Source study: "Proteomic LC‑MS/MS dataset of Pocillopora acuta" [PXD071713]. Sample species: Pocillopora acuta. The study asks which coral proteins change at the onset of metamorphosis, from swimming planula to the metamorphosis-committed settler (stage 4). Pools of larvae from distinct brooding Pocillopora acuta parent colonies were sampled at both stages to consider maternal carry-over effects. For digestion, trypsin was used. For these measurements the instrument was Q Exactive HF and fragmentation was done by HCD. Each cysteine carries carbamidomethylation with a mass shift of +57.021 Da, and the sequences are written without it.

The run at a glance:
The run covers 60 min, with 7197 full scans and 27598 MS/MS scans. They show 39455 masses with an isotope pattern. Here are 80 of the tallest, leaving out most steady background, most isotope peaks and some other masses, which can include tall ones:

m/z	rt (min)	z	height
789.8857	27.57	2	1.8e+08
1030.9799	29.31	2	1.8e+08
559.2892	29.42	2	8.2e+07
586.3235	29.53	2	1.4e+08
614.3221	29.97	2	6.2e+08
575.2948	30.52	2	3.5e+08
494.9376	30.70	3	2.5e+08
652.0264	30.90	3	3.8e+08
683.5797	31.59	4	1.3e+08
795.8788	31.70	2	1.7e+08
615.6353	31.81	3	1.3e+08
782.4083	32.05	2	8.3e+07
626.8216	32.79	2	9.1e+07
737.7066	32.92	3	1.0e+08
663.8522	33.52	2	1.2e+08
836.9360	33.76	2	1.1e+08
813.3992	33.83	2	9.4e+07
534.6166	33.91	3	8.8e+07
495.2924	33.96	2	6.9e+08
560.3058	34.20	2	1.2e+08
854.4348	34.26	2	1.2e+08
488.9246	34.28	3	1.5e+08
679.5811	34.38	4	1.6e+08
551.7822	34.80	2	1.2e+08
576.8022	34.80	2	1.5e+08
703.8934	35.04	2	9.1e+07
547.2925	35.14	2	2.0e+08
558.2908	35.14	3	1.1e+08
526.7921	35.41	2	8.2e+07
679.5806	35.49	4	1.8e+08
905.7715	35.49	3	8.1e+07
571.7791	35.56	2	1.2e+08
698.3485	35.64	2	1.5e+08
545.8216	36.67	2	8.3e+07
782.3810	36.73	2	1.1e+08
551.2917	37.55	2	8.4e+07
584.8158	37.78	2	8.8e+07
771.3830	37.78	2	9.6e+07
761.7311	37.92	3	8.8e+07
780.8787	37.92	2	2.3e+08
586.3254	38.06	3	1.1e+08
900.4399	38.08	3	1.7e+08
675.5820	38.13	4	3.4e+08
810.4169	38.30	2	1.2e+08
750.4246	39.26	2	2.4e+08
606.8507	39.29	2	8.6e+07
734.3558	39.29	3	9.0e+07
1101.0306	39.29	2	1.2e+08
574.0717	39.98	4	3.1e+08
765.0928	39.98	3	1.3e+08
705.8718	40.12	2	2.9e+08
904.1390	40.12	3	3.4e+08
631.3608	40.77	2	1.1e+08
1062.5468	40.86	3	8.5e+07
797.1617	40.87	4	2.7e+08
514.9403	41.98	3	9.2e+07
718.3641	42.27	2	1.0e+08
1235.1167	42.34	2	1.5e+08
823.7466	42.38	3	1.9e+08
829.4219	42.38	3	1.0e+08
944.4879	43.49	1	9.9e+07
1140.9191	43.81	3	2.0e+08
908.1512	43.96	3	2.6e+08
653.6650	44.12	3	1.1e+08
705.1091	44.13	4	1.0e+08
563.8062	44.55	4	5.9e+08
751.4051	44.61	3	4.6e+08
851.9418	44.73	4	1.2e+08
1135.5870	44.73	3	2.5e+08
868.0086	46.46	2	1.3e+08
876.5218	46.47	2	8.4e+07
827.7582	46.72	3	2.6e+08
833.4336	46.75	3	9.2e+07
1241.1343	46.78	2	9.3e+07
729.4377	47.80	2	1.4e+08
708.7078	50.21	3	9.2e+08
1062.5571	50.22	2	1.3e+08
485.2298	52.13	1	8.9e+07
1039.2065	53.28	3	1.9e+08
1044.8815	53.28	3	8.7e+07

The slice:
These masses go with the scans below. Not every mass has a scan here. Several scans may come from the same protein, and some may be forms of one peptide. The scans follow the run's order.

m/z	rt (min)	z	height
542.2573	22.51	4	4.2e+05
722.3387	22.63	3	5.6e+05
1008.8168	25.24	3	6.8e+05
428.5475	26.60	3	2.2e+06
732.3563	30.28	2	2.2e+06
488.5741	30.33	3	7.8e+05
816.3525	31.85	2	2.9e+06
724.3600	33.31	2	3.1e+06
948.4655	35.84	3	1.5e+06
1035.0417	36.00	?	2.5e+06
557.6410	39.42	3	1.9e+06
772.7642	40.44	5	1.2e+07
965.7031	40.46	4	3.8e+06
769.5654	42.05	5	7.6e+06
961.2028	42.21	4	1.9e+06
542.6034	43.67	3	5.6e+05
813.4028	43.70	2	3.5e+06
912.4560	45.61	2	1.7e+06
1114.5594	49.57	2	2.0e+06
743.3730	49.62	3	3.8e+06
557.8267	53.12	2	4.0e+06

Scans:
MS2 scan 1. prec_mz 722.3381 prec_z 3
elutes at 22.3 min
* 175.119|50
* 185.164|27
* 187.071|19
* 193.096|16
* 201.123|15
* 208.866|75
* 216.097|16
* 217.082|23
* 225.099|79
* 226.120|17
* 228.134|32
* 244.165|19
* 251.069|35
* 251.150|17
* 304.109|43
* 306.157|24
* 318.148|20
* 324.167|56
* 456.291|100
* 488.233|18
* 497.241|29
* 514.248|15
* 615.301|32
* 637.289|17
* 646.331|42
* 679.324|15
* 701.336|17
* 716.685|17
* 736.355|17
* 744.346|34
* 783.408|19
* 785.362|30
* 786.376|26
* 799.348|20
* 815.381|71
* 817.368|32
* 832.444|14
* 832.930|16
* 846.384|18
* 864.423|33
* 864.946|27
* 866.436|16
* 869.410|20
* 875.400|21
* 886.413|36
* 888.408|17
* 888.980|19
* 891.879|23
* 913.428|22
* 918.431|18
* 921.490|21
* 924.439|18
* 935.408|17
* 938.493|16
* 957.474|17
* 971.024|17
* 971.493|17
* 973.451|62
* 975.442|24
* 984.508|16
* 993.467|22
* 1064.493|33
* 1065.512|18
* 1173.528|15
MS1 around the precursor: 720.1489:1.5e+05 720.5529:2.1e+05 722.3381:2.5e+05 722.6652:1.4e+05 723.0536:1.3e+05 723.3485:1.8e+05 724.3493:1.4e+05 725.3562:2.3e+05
Annotation: 175.119 (y_1+); 306.157 (y_2+); 488.233 (b_8-H2O++); 497.241 (b_8++); 514.248 (y_4+); 615.301 (y_5+); 637.289 (b_5+); 679.324 (y_18+++); 736.355 (b_6+); 744.346 (y_6+); 815.381 (y_7+); 817.368 (b_15-H2O++); 864.423 (b_7+); 869.410 (y_8-NH3+); 886.413 (y_8+); 888.408 (y_16-H2O++); 973.451 (y_9+); 975.442 (b_8-H2O+); 993.467 (b_8+); 1064.493 (b_9+)
Sequences that fit:
1. ELEHQVQEAQSAAETAHMR, probability 99%

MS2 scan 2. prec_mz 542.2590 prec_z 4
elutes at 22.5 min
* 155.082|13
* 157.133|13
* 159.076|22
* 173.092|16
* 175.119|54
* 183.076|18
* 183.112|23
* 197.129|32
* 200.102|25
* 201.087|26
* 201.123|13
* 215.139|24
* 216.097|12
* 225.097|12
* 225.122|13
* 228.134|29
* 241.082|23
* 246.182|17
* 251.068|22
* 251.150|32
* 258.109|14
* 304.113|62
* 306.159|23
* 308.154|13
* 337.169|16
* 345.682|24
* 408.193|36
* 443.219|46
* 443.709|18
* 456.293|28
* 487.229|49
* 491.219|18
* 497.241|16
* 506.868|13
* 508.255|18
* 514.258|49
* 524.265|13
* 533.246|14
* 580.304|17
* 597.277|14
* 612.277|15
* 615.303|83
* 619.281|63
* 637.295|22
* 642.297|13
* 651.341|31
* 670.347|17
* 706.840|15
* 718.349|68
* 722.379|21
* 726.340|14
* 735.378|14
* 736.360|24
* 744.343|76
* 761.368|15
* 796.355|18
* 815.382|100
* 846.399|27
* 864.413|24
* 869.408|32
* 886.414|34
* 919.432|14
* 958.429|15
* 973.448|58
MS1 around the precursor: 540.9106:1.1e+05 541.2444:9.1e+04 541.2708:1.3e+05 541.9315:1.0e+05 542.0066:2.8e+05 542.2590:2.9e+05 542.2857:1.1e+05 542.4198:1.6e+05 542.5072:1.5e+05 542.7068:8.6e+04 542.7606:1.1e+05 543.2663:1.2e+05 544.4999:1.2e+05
Annotation: 155.082 (int TA-H2O); 159.076 (int SA); 173.092 (int TA); 175.119 (y_1+); 183.076 (int EA-H2O); 200.102 (int AQ); 201.087 (int EA); 215.139 (a_2+); 216.097 (int QS); 225.122 (b_2-H2O+); 228.134 (int QV); 258.109 (int QE); 306.159 (y_2+); 308.154 (y_5++); 408.193 (y_7++); 443.219 (y_3+); 443.709 (y_8++); 487.229 (y_9++); 491.219 (b_4-H2O+); 497.241 (b_8++); 514.258 (y_4+); 615.303 (y_5+); 619.281 (b_5-H2O+); 637.295 (b_5+); 642.297 (y_12-H2O++); 718.349 (b_6-H2O+); 726.340 (y_6-H2O+); 736.360 (b_6+); 744.343 (y_6+); 815.382 (y_7+); 846.399 (b_7-H2O+); 864.413 (b_7+); 869.408 (y_8-NH3+); 886.414 (y_8+); 973.448 (y_9+)
Sequences that fit:
1. ELEHQVQEAQSAAETAHMR selected as M+1, probability 98%

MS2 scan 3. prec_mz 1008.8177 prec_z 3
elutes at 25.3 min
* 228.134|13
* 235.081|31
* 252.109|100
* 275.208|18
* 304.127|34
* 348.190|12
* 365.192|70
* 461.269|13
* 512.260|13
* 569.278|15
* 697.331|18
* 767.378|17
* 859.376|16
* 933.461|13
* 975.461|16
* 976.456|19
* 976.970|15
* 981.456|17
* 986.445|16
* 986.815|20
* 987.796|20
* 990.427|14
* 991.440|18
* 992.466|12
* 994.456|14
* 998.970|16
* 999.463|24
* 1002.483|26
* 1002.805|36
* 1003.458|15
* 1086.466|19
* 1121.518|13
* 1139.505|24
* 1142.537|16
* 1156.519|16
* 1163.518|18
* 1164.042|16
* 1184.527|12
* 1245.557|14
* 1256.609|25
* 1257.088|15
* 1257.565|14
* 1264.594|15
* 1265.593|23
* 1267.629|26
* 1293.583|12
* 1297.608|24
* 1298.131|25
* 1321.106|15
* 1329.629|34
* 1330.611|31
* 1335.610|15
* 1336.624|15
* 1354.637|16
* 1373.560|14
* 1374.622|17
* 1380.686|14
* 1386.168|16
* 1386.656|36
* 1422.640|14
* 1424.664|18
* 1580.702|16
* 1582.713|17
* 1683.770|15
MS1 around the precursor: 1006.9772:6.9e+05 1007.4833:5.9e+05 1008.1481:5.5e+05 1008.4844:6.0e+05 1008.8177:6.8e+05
Annotation: 235.081 (b_2-NH3+); 252.109 (b_2+); 275.208 (y_2+); 365.192 (b_3+); 512.260 (b_4+); 569.278 (b_5+); 697.331 (b_6+); 767.378 (y_6+); 933.461 (b_8+); 986.815 (precursor-CH4SO+++); 992.466 (y_8-H2O+); 1002.483 (precursor-NH3+++); 1121.518 (y_9-H2O+); 1139.505 (y_9+); 1184.527 (b_20-NH3++); 1257.565 (b_21++); 1265.593 (b_11+); 1267.629 (y_10+); 1321.106 (y_22-NH3++); 1329.629 (y_22++); 1374.622 (b_23++); 1380.686 (y_11+); 1386.168 (y_23++)
Sequences that fit:
1. NHIFGQHVANFM(+15.99)TELKEQDEEAYKK selected as M+2, probability 95%
2. NHIFGQHVAN(+0.98)FM(+15.99)TELKEQDEEAYKK selected as M+1, probability 5%
Deamidation and a 13C precursor both add about 1 Da.

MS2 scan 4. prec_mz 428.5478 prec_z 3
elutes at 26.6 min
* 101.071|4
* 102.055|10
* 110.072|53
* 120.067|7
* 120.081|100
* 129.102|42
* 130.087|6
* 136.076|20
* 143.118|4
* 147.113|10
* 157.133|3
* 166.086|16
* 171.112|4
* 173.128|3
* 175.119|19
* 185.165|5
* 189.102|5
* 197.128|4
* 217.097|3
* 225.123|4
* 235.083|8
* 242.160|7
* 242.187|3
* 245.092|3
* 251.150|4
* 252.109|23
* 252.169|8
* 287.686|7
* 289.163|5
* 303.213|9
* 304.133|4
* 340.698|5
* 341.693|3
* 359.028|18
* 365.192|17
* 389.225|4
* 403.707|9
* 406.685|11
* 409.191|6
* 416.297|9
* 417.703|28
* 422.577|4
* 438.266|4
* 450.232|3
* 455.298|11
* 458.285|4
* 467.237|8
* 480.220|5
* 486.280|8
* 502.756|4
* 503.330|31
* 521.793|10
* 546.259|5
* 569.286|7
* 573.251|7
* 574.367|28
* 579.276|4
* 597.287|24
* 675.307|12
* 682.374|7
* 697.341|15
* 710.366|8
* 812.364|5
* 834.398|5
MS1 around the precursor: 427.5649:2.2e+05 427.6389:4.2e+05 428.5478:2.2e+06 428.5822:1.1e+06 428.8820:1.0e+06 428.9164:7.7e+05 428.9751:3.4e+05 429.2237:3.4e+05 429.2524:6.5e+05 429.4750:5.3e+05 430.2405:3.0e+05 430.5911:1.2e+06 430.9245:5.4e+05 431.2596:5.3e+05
Annotation: 101.071 (immonium Q); 110.072 (immonium H); 120.081 (immonium F); 143.118 (int VA-CO); 166.086 (y_1+); 171.112 (int VA); 235.083 (b_2-NH3+); 251.150 (int HI); 252.109 (b_2+); 365.192 (b_3+); 409.191 (b_7-NH3++); 417.703 (b_7++); 450.232 (y_4+); 467.237 (b_8++); 502.756 (b_9++); 569.286 (b_5+); 697.341 (b_6+); 834.398 (b_7+)
Sequences that fit:
1. NHIFGQHVANF, probability 99%

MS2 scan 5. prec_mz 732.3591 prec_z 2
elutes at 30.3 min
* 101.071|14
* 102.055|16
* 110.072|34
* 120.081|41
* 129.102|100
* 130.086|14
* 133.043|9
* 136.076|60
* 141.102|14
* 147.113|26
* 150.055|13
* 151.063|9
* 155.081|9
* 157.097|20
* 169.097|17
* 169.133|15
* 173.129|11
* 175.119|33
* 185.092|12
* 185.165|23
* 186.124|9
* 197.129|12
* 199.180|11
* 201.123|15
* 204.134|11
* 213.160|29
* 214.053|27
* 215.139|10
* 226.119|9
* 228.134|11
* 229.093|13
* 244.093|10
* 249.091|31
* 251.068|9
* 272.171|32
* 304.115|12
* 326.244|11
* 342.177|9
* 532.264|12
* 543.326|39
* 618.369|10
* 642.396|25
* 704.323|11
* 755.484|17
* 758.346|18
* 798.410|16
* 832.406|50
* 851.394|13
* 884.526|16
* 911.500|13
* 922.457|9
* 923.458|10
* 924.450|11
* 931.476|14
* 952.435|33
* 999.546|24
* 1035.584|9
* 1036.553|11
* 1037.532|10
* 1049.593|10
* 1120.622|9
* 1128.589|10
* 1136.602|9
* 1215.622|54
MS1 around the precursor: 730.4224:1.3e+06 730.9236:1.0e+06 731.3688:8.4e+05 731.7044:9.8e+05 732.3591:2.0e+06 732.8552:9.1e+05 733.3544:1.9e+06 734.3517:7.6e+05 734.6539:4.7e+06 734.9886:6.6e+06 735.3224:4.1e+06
Annotation: 102.055 (immonium E); 175.119 (y_1+); 185.092 (b_2-CH4SO+); 249.091 (b_2+); 272.171 (y_2+); 543.326 (y_5+); 642.396 (y_6+); 755.484 (y_7+); 884.526 (y_8+); 999.546 (y_9+); 1128.589 (y_10+); 1215.622 (y_11+)
Sequences that fit:
1. TM(+15.99)SEDELVSAIPR, probability 99%

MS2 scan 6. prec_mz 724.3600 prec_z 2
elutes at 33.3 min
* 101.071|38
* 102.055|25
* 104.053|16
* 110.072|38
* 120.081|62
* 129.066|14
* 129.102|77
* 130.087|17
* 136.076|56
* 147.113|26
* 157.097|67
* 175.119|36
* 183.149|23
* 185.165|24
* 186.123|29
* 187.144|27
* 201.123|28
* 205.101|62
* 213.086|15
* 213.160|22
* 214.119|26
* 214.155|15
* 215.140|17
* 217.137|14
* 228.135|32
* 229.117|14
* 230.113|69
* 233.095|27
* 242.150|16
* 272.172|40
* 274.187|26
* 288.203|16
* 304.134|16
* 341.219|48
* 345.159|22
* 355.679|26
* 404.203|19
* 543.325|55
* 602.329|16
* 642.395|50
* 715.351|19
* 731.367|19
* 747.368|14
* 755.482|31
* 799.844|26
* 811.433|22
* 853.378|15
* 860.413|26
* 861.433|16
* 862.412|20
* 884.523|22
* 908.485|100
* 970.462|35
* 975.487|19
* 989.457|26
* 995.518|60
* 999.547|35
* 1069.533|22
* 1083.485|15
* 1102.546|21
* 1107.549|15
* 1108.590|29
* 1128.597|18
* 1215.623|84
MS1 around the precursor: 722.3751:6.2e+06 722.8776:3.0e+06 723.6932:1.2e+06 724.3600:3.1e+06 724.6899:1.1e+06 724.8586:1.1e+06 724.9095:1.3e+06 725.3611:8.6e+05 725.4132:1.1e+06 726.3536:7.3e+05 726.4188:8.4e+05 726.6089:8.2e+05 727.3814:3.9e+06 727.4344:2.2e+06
Compared with scan 5, this peptide measures about 16.00 Da lighter. Recurring here: scan 5's y_2+, y_5+, y_6+, y_7+, y_8+, y_9+, y_10+ and y_11+. Shifted by that mass: scan 5's b_2+ to 233.095.
Annotation: 102.055 (immonium E); 104.053 (immonium M); 175.119 (y_1+); 205.101 (a_2+); 233.095 (b_2+); 272.172 (y_2+); 543.325 (y_5+); 642.395 (y_6+); 715.351 (precursor-H2O++); 755.482 (y_7+); 884.523 (y_8+); 999.547 (y_9+); 1128.597 (y_10+); 1215.623 (y_11+)
Sequences that fit:
1. TMSEDELVSAIPR, probability 99%
Probable second peptide in the scan: GVAINFVTNEDIR [z=2] - 157.097 (b_2+); 228.135 (b_3+); 288.203 (y_2+); 341.219 (b_4+); 602.329 (b_6+); 747.368 (y_6+); 1107.549 (y_9+)

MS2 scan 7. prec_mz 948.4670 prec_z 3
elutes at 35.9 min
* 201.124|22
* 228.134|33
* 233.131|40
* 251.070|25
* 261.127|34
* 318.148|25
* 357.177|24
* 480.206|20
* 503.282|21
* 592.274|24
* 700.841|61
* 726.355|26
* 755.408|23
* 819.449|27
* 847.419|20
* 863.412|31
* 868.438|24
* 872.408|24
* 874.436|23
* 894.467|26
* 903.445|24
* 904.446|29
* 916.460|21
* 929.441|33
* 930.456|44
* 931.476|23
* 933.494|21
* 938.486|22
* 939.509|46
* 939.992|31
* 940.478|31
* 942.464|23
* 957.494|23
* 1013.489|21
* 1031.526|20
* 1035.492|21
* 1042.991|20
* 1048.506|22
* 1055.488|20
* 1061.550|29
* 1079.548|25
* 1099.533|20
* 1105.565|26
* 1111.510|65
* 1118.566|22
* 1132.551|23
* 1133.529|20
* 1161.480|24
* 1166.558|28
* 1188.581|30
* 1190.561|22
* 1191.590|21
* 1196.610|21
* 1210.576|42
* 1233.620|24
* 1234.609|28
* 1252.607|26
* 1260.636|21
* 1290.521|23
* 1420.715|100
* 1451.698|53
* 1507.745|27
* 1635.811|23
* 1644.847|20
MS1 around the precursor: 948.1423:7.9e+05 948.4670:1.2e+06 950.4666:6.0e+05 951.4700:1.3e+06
Annotation: 819.449 (y_7+); 930.456 (y_8-H2O+); 931.476 (y_8-NH3+); 1042.991 (y_19++); 1055.488 (b_10-H2O+); 1061.550 (y_9+); 1099.533 (y_20++); 1191.590 (y_22++); 1233.620 (y_11+)
Sequences that fit:
1. SDQEALITTNVFSSDGDIEPGQSFKR selected as M+2, probability 60%

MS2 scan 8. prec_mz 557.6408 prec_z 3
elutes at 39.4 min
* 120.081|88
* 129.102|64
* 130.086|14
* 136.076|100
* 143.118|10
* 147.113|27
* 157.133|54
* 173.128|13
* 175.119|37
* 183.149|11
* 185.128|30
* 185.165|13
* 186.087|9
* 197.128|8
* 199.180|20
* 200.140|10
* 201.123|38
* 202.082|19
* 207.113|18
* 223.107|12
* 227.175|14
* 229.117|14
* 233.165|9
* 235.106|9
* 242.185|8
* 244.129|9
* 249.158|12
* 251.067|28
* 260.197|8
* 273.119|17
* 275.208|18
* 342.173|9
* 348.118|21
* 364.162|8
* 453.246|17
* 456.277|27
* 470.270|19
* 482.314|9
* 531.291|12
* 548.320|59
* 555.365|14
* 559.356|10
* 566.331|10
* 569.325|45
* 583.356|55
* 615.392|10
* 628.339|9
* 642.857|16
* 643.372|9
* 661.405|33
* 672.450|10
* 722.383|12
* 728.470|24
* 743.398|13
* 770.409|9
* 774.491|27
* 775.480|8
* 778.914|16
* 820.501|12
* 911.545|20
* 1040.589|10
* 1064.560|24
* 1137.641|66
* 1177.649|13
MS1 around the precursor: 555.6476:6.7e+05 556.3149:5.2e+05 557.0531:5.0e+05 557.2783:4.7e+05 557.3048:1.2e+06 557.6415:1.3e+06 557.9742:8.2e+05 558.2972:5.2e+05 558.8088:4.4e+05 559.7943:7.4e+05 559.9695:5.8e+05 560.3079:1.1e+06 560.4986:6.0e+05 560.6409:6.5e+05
Annotation: 120.081 (immonium F); 136.076 (immonium Y); 157.133 (a_2+); 175.119 (y_1+); 185.128 (b_2+); 186.087 (int AN); 199.180 (int LL-CO); 202.082 (int NS); 207.113 (int SF-CO); 227.175 (int LL); 235.106 (int SF); 273.119 (int ANS); 364.162 (int PEH); 456.277 (y_7++); 531.291 (y_4-NH3+); 548.320 (y_4+); 569.325 (y_9++); 642.857 (y_10++); 661.405 (y_5+); 743.398 (y_12++); 774.491 (y_6+); 778.914 (y_13++); 911.545 (y_7+); 1040.589 (y_8+); 1137.641 (y_9+)
Sequences that fit:
1. LANSFPEHLLPYLR selected as M+1, probability 99%

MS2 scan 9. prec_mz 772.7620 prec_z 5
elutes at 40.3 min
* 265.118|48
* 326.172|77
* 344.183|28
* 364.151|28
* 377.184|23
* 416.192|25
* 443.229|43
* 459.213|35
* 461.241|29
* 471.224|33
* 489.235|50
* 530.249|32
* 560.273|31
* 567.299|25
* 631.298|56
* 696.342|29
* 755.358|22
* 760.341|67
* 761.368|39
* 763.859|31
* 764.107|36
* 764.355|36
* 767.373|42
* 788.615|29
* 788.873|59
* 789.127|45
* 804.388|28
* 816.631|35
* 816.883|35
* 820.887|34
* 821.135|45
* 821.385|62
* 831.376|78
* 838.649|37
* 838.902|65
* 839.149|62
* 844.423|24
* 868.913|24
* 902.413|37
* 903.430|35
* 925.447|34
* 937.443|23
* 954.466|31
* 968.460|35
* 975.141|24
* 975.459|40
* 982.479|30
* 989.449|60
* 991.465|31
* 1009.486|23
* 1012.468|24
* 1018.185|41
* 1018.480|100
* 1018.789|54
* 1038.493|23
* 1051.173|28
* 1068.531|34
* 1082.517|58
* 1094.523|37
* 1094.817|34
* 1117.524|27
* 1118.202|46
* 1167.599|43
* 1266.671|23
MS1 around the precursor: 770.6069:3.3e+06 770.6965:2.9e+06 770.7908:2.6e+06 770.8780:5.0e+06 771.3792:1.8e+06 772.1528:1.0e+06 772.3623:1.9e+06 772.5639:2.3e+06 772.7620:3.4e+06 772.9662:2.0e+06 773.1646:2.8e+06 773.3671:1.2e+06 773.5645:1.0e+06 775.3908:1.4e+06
Annotation: 326.172 (b_3-H2O+); 344.183 (b_3+); 364.151 (int YAE); 416.192 (y_7++); 459.213 (y_3+); 489.235 (b_4-H2O+); 530.249 (y_4+); 560.273 (b_5-H2O+); 567.299 (y_5-CH4SO+); 631.298 (y_5+); 696.342 (y_6-CH4SO+); 760.341 (y_6+); 763.859 (y_14-H2O++); 764.355 (y_14-NH3++); 831.376 (y_7+); 902.413 (y_8+); 925.447 (y_9-CH4SO+); 989.449 (y_9+); 1018.480 (b_9-H2O+); 1051.173 (y_27+++)
Sequences that fit:
1. ELTYAEVETDEQLRELEHQVQEAQSAAETAHM(+15.99)R selected as M+2, probability 50%
2. ELTYAEVETDEQLRELEHQVQ(+0.98)EAQSAAETAHM(+15.99)R selected as M+1, probability 15%
3. ELTYAEVETDEQLRELEHQ(+0.98)VQEAQSAAETAHM(+15.99)R selected as M+1, probability 10%
4. ELTYAEVETDEQ(+0.98)LRELEHQVQEAQSAAETAHM(+15.99)R selected as M+1, probability 10%
Deamidation and a 13C precursor both add about 1 Da.

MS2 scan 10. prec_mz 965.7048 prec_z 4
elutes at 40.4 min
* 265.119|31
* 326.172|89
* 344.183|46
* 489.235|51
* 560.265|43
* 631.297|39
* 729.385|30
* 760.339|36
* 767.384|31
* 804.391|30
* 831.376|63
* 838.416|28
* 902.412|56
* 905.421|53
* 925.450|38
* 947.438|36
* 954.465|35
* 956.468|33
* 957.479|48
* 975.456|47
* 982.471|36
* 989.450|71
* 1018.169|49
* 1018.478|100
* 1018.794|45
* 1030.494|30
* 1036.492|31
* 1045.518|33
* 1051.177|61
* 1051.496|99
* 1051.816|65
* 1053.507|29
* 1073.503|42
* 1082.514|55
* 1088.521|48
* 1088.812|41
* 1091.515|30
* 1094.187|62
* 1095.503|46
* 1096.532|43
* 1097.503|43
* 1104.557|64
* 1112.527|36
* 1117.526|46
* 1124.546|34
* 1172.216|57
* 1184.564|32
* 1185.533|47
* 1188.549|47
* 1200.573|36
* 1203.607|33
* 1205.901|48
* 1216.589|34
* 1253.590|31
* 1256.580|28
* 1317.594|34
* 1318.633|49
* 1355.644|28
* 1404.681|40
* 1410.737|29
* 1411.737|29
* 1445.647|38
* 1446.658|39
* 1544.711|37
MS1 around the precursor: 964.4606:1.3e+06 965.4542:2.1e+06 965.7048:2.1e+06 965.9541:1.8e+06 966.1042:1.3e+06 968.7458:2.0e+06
Annotation: 265.119 (int TY); 326.172 (b_3-H2O+); 344.183 (b_3+); 489.235 (b_4-H2O+); 560.265 (b_5-H2O+); 631.297 (y_5+); 760.339 (y_6+); 767.384 (y_7-CH4SO+); 831.376 (y_7+); 838.416 (y_8-CH4SO+); 902.412 (y_8+); 905.421 (y_16++); 925.450 (y_9-CH4SO+); 989.450 (y_9+); 1018.478 (b_9-H2O+); 1036.492 (b_9+); 1051.177 (y_27+++); 1053.507 (y_10-CH4SO+); 1082.514 (y_19-NH3++); 1094.187 (y_28+++); 1117.526 (y_10+); 1124.546 (y_11-CH4SO+); 1172.216 (y_30+++); 1188.549 (y_11+); 1205.901 (y_31+++); 1216.589 (y_21-H2O++); 1253.590 (y_12-CH4SO+); 1317.594 (y_12+); 1445.647 (y_13+); 1446.658 (y_13+ isotope); 1544.711 (y_14+)
Sequences that fit:
1. ELTYAEVETDEQLRELEHQVQEAQSAAETAHM(+15.99)R selected as M+2, probability 95%

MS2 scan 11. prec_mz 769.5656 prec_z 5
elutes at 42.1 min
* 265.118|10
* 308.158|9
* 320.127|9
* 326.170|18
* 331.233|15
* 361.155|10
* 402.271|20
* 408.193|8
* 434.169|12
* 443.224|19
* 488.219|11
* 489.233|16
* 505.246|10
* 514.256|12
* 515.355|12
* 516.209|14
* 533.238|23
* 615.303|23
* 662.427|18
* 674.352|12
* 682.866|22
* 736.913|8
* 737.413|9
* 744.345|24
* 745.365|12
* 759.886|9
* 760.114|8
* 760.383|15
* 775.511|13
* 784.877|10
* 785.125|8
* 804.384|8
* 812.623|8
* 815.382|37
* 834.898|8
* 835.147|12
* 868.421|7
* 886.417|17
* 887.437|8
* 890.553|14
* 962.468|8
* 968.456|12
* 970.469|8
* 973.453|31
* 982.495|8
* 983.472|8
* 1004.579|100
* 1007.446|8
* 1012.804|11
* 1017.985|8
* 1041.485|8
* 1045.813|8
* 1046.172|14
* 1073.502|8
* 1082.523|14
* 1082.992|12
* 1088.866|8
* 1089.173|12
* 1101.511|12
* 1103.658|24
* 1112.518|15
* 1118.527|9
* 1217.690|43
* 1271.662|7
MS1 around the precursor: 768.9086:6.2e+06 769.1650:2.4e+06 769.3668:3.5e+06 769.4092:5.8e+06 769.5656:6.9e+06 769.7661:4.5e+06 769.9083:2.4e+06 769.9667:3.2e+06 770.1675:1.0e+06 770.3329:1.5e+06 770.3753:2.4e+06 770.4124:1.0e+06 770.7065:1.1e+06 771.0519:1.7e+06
Annotation: 308.158 (y_5++); 326.170 (b_3-H2O+); 408.193 (y_7++); 443.224 (y_3+); 489.233 (b_4-H2O+); 514.256 (y_4+); 615.303 (y_5+); 744.345 (y_6+); 815.382 (y_7+); 868.421 (y_8-H2O+); 886.417 (y_8+); 973.453 (y_9+); 1012.804 (y_26+++); 1045.813 (y_27+++); 1082.992 (y_19++); 1101.511 (y_10+); 1112.518 (y_29+++)
Sequences that fit:
1. ELTYAEVETDEQLRELEHQVQEAQSAAETAHMR selected as M+2, probability 85%

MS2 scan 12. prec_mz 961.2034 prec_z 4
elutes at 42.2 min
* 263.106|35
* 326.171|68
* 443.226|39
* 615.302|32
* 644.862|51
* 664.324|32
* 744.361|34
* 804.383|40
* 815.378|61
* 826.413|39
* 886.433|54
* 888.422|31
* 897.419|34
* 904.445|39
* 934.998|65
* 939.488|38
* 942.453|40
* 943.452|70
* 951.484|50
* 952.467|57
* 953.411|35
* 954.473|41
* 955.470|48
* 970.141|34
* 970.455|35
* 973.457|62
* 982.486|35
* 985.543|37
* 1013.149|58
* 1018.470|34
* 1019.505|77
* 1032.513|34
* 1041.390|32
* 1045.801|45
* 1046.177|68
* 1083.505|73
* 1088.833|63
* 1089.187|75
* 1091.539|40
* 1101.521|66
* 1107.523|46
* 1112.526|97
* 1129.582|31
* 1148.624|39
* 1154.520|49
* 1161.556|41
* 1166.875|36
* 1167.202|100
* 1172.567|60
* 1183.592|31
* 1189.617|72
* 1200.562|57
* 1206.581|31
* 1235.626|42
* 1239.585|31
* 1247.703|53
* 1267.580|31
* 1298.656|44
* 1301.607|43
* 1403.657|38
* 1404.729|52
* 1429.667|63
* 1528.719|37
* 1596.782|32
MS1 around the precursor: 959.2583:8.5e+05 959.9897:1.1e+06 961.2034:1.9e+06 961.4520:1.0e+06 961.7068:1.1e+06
Against scan 1, the neutral mass is about 1676.79 Da heavier. The peaks in common include scan 1's y_5+, y_7+, y_8+ and y_9+.
Annotation: 326.171 (b_3-H2O+); 443.226 (y_3+); 615.302 (y_5+); 815.378 (y_7+); 886.433 (y_8+); 888.422 (y_16-H2O++); 897.419 (y_16++); 953.411 (y_17-NH3++); 973.457 (y_9+); 1018.470 (y_18++); 1083.505 (y_10-H2O+); 1088.833 (y_28+++); 1101.521 (y_10+); 1112.526 (y_29+++); 1154.520 (y_11-H2O+); 1166.875 (y_30+++); 1167.202 (y_30+++ isotope); 1172.567 (y_11+); 1200.562 (y_31+++); 1301.607 (y_12+); 1403.657 (y_24++); 1429.667 (y_13+); 1528.719 (y_14+)
Sequences that fit:
1. ELTYAEVETDEQLRELEHQVQEAQSAAETAHMR, probability 99%

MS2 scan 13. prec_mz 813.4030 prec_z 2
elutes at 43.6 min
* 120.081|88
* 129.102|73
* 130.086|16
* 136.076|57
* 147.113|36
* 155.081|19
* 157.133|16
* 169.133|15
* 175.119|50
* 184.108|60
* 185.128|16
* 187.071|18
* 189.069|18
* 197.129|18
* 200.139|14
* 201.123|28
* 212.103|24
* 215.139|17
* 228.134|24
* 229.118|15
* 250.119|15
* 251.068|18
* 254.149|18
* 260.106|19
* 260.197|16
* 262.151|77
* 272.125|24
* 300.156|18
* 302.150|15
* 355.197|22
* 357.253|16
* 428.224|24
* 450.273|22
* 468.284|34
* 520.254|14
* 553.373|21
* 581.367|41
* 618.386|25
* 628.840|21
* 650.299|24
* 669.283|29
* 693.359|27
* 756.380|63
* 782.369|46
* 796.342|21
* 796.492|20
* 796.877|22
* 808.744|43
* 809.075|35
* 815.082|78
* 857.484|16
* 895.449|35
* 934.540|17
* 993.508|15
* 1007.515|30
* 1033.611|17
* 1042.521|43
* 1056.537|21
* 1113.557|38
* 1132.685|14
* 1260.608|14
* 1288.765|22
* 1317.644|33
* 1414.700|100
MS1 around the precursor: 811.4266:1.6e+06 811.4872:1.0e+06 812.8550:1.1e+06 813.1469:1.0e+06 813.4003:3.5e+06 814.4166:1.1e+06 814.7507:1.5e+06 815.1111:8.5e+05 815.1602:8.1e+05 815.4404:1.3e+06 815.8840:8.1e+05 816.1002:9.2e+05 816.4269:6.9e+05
Annotation: 120.081 (immonium F); 136.076 (immonium Y); 175.119 (y_1+); 184.108 (a_2+); 212.103 (b_2+); 262.151 (y_2+); 302.150 (int PGF); 520.254 (int PGFAF); 669.283 (y_5+); 756.380 (y_13++); 782.369 (y_6+); 895.449 (y_7+); 1042.521 (y_8+); 1113.557 (y_9+); 1317.644 (y_11+); 1414.700 (y_12+)
Sequences that fit:
1. NPPGFAFILYEDSR, probability 99%

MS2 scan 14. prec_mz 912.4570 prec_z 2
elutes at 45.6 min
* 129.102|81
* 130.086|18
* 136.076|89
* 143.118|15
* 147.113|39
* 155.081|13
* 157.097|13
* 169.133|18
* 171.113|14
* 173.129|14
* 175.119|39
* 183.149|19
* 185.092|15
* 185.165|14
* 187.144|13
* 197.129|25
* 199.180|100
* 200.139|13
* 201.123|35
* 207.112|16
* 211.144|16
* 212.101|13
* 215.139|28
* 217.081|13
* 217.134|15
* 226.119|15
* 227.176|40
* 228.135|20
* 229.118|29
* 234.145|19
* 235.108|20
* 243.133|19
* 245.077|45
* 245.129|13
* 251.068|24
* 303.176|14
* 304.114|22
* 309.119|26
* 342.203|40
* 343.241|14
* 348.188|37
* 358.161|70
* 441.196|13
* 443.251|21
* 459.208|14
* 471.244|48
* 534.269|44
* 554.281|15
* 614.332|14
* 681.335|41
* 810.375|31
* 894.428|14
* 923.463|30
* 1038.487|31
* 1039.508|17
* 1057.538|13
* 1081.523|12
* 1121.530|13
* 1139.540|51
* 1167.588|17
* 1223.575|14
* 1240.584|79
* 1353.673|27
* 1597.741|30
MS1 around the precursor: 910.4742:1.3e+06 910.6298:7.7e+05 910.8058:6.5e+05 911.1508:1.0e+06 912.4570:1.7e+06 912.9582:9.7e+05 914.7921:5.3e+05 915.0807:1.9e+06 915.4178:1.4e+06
Annotation: 129.102 (y_1-H2O+); 130.086 (y_1-NH3+); 147.113 (y_1+); 187.144 (int LT-CO); 197.129 (int LT-H2O); 199.180 (a_2+); 201.123 (int ID-CO); 215.139 (int LT); 217.081 (int TD); 227.176 (b_2+); 229.118 (int ID); 234.145 (y_2+); 243.133 (int EL); 245.077 (int DE); 342.203 (b_3+); 348.188 (y_3+); 358.161 (int IDE); 443.251 (a_4+); 459.208 (int DELT); 471.244 (b_4+); 534.269 (y_4+); 681.335 (y_5+); 810.375 (y_6+); 923.463 (y_7+); 1038.487 (y_8+); 1121.530 (y_9-H2O+); 1139.540 (y_9+); 1240.584 (y_10+); 1353.673 (y_11+); 1597.741 (y_13+)
Sequences that fit:
1. LIDELTTDIEFWNSK, probability 99%

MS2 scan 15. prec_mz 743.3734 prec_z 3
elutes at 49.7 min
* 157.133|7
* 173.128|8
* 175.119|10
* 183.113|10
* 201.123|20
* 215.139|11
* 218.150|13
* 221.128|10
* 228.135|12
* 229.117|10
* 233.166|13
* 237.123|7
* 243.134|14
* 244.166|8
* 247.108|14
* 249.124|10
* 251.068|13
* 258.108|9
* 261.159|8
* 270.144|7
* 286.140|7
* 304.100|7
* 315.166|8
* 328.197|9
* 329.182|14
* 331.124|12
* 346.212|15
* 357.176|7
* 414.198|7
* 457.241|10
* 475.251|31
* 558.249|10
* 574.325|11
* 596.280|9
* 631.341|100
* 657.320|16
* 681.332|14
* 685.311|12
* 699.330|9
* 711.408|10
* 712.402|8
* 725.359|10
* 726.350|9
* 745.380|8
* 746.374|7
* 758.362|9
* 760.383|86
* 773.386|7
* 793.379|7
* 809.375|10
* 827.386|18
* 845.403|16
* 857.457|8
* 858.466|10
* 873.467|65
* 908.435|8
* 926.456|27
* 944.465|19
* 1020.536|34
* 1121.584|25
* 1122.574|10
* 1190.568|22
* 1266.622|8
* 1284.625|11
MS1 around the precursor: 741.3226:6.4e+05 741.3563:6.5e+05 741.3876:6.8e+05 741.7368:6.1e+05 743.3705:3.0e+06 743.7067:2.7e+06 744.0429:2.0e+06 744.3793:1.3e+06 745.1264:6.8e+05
Annotation: 201.123 (y_2-NH3+); 215.139 (int LE-CO); 218.150 (y_2+); 221.128 (int TF-CO); 228.135 (b_3+); 229.117 (int VE); 233.166 (int FL-CO); 243.134 (int LE); 249.124 (int TF); 258.108 (int EQ); 261.159 (int FL); 286.140 (int EGV); 315.166 (b_4+); 328.197 (y_3-H2O+); 329.182 (y_3-NH3+); 331.124 (int SQD); 346.212 (y_3+); 357.176 (int VEQ); 414.198 (int GVEQ); 457.241 (y_4-H2O+); 475.251 (y_4+); 558.249 (b_6+); 574.325 (y_5+); 631.341 (y_6+); 657.320 (b_7+); 758.362 (b_8+); 760.383 (y_7+); 827.386 (b_9-H2O+); 845.403 (b_9+); 873.467 (y_8+); 926.456 (b_10-H2O+); 944.465 (b_10+); 1020.536 (y_9+); 1121.584 (y_10+); 1190.568 (b_12-H2O+)
Sequences that fit:
1. AGVSQDVTSVYTFLEGVEQAK, probability 99%

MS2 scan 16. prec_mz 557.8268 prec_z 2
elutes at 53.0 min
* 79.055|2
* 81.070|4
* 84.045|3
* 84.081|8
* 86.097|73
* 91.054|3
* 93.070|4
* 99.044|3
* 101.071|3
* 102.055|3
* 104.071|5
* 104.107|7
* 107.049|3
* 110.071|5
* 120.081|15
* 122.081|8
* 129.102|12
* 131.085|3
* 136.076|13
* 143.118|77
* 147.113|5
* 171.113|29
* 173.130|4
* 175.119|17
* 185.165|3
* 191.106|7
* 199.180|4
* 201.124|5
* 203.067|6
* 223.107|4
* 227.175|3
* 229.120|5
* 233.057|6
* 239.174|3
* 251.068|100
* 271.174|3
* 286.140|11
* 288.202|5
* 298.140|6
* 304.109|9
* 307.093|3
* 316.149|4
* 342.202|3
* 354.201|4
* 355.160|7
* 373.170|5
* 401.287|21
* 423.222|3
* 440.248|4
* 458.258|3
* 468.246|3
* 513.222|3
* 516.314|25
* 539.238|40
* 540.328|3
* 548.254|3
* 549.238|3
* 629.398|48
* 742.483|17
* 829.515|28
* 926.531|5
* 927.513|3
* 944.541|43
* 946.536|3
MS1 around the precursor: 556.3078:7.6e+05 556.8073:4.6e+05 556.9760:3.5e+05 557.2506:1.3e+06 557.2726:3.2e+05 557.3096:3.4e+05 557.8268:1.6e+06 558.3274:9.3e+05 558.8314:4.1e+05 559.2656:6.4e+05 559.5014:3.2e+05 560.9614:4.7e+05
Annotation: 86.097 (immonium L/I); 143.118 (a_2+); 171.113 (b_2+); 173.130 (int SL-CO); 175.119 (y_1+); 199.180 (int LL-CO); 201.124 (int SL); 203.067 (int DS); 227.175 (int LL); 229.120 (int LD); 271.174 (y_2-NH3+); 286.140 (b_3+); 288.202 (y_2+); 298.140 (int LDS-H2O); 316.149 (int LDS); 342.202 (int LLD); 355.160 (b_4-H2O+); 373.170 (b_4+); 401.287 (y_3+); 468.246 (b_5-H2O+); 516.314 (y_4+); 629.398 (y_5+); 742.483 (y_6+); 829.515 (y_7+); 926.531 (y_8-H2O+); 927.513 (y_8-NH3+); 944.541 (y_8+)
Sequences that fit:
1. GLDSLLDLLR, probability 99%

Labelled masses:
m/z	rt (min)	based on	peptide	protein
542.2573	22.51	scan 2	ELEHQVQEAQSAAETAHMR selected as M+1	Tropomyosin (A0AAU9Y468)
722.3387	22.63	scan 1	ELEHQVQEAQSAAETAHMR	Tropomyosin (A0AAU9Y468)
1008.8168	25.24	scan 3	NHIFGQHVANFM(+15.99)TELKEQDEEAYKK selected as M+2	Large ribosomal subunit protein uL18 (A0A3M6UZY0)
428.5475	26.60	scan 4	NHIFGQHVANF	Large ribosomal subunit protein uL18 (A0A3M6UZY0)
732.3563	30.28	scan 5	TM(+15.99)SEDELVSAIPR	TROVE domain-containing protein (A0A3M6TSH3)
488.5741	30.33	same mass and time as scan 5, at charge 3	TM(+15.99)SEDELVSAIPR	TROVE domain-containing protein (A0A3M6TSH3)
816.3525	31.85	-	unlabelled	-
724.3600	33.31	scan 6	TMSEDELVSAIPR	TROVE domain-containing protein (A0A3M6TSH3)
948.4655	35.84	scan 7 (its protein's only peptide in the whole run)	SDQEALITTNVFSSDGDIEPGQSFKR selected as M+2 (uncertain)	Afadin (A0A3M6V1P8), if the peptide is right (rests on one peptide)
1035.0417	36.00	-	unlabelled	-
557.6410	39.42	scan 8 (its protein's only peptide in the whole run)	LANSFPEHLLPYLR selected as M+1	Afadin (A0A3M6V1P8) (rests on one peptide)
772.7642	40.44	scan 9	ELTYAEVETDEQLRELEHQVQEAQSAAETAHM(+15.99)R selected as M+2 (uncertain)	Tropomyosin (A0AAU9Y468)
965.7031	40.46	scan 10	ELTYAEVETDEQLRELEHQVQEAQSAAETAHM(+15.99)R selected as M+2	Tropomyosin (A0AAU9Y468)
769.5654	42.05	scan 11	ELTYAEVETDEQLRELEHQVQEAQSAAETAHMR selected as M+2	Tropomyosin (A0AAU9Y468)
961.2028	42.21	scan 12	ELTYAEVETDEQLRELEHQVQEAQSAAETAHMR	Tropomyosin (A0AAU9Y468)
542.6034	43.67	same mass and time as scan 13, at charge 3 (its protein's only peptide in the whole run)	NPPGFAFILYEDSR	Serine/arginine-rich splicing factor 7 (A0A3M6TFI7) (rests on one peptide)
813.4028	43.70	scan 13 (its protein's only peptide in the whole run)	NPPGFAFILYEDSR	Serine/arginine-rich splicing factor 7 (A0A3M6TFI7) (rests on one peptide)
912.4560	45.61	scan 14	LIDELTTDIEFWNSK	Tropomyosin (A0AAU9Y468)
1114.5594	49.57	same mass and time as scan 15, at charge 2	AGVSQDVTSVYTFLEGVEQAK	TROVE domain-containing protein (A0A3M6TSH3)
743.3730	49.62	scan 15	AGVSQDVTSVYTFLEGVEQAK	TROVE domain-containing protein (A0A3M6TSH3)
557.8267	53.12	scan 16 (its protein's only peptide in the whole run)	GLDSLLDLLR	Amino acid transporter (A0A3M6TNS4) (rests on one peptide)

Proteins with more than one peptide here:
- Scans 1, 2, 9, 10, 11, 12 and 14: 3 peptides of Tropomyosin (PMEA_00009954, A0AAU9Y468, Pocillopora meandrina). These scans cover residues 91-123 and 214-228 of its 243 residues.
- Scans 3 and 4: 2 peptides of Large ribosomal subunit protein uL18 (pdam_00022189, A0A3M6UZY0, Pocillopora damicornis). These scans cover residues 197-221 of its 302 residues.
- Scans 5, 6 and 15: 2 peptides of TROVE domain-containing protein (pdam_00015976, A0A3M6TSH3, Pocillopora damicornis). These scans cover residues 228-261 of its 549 residues.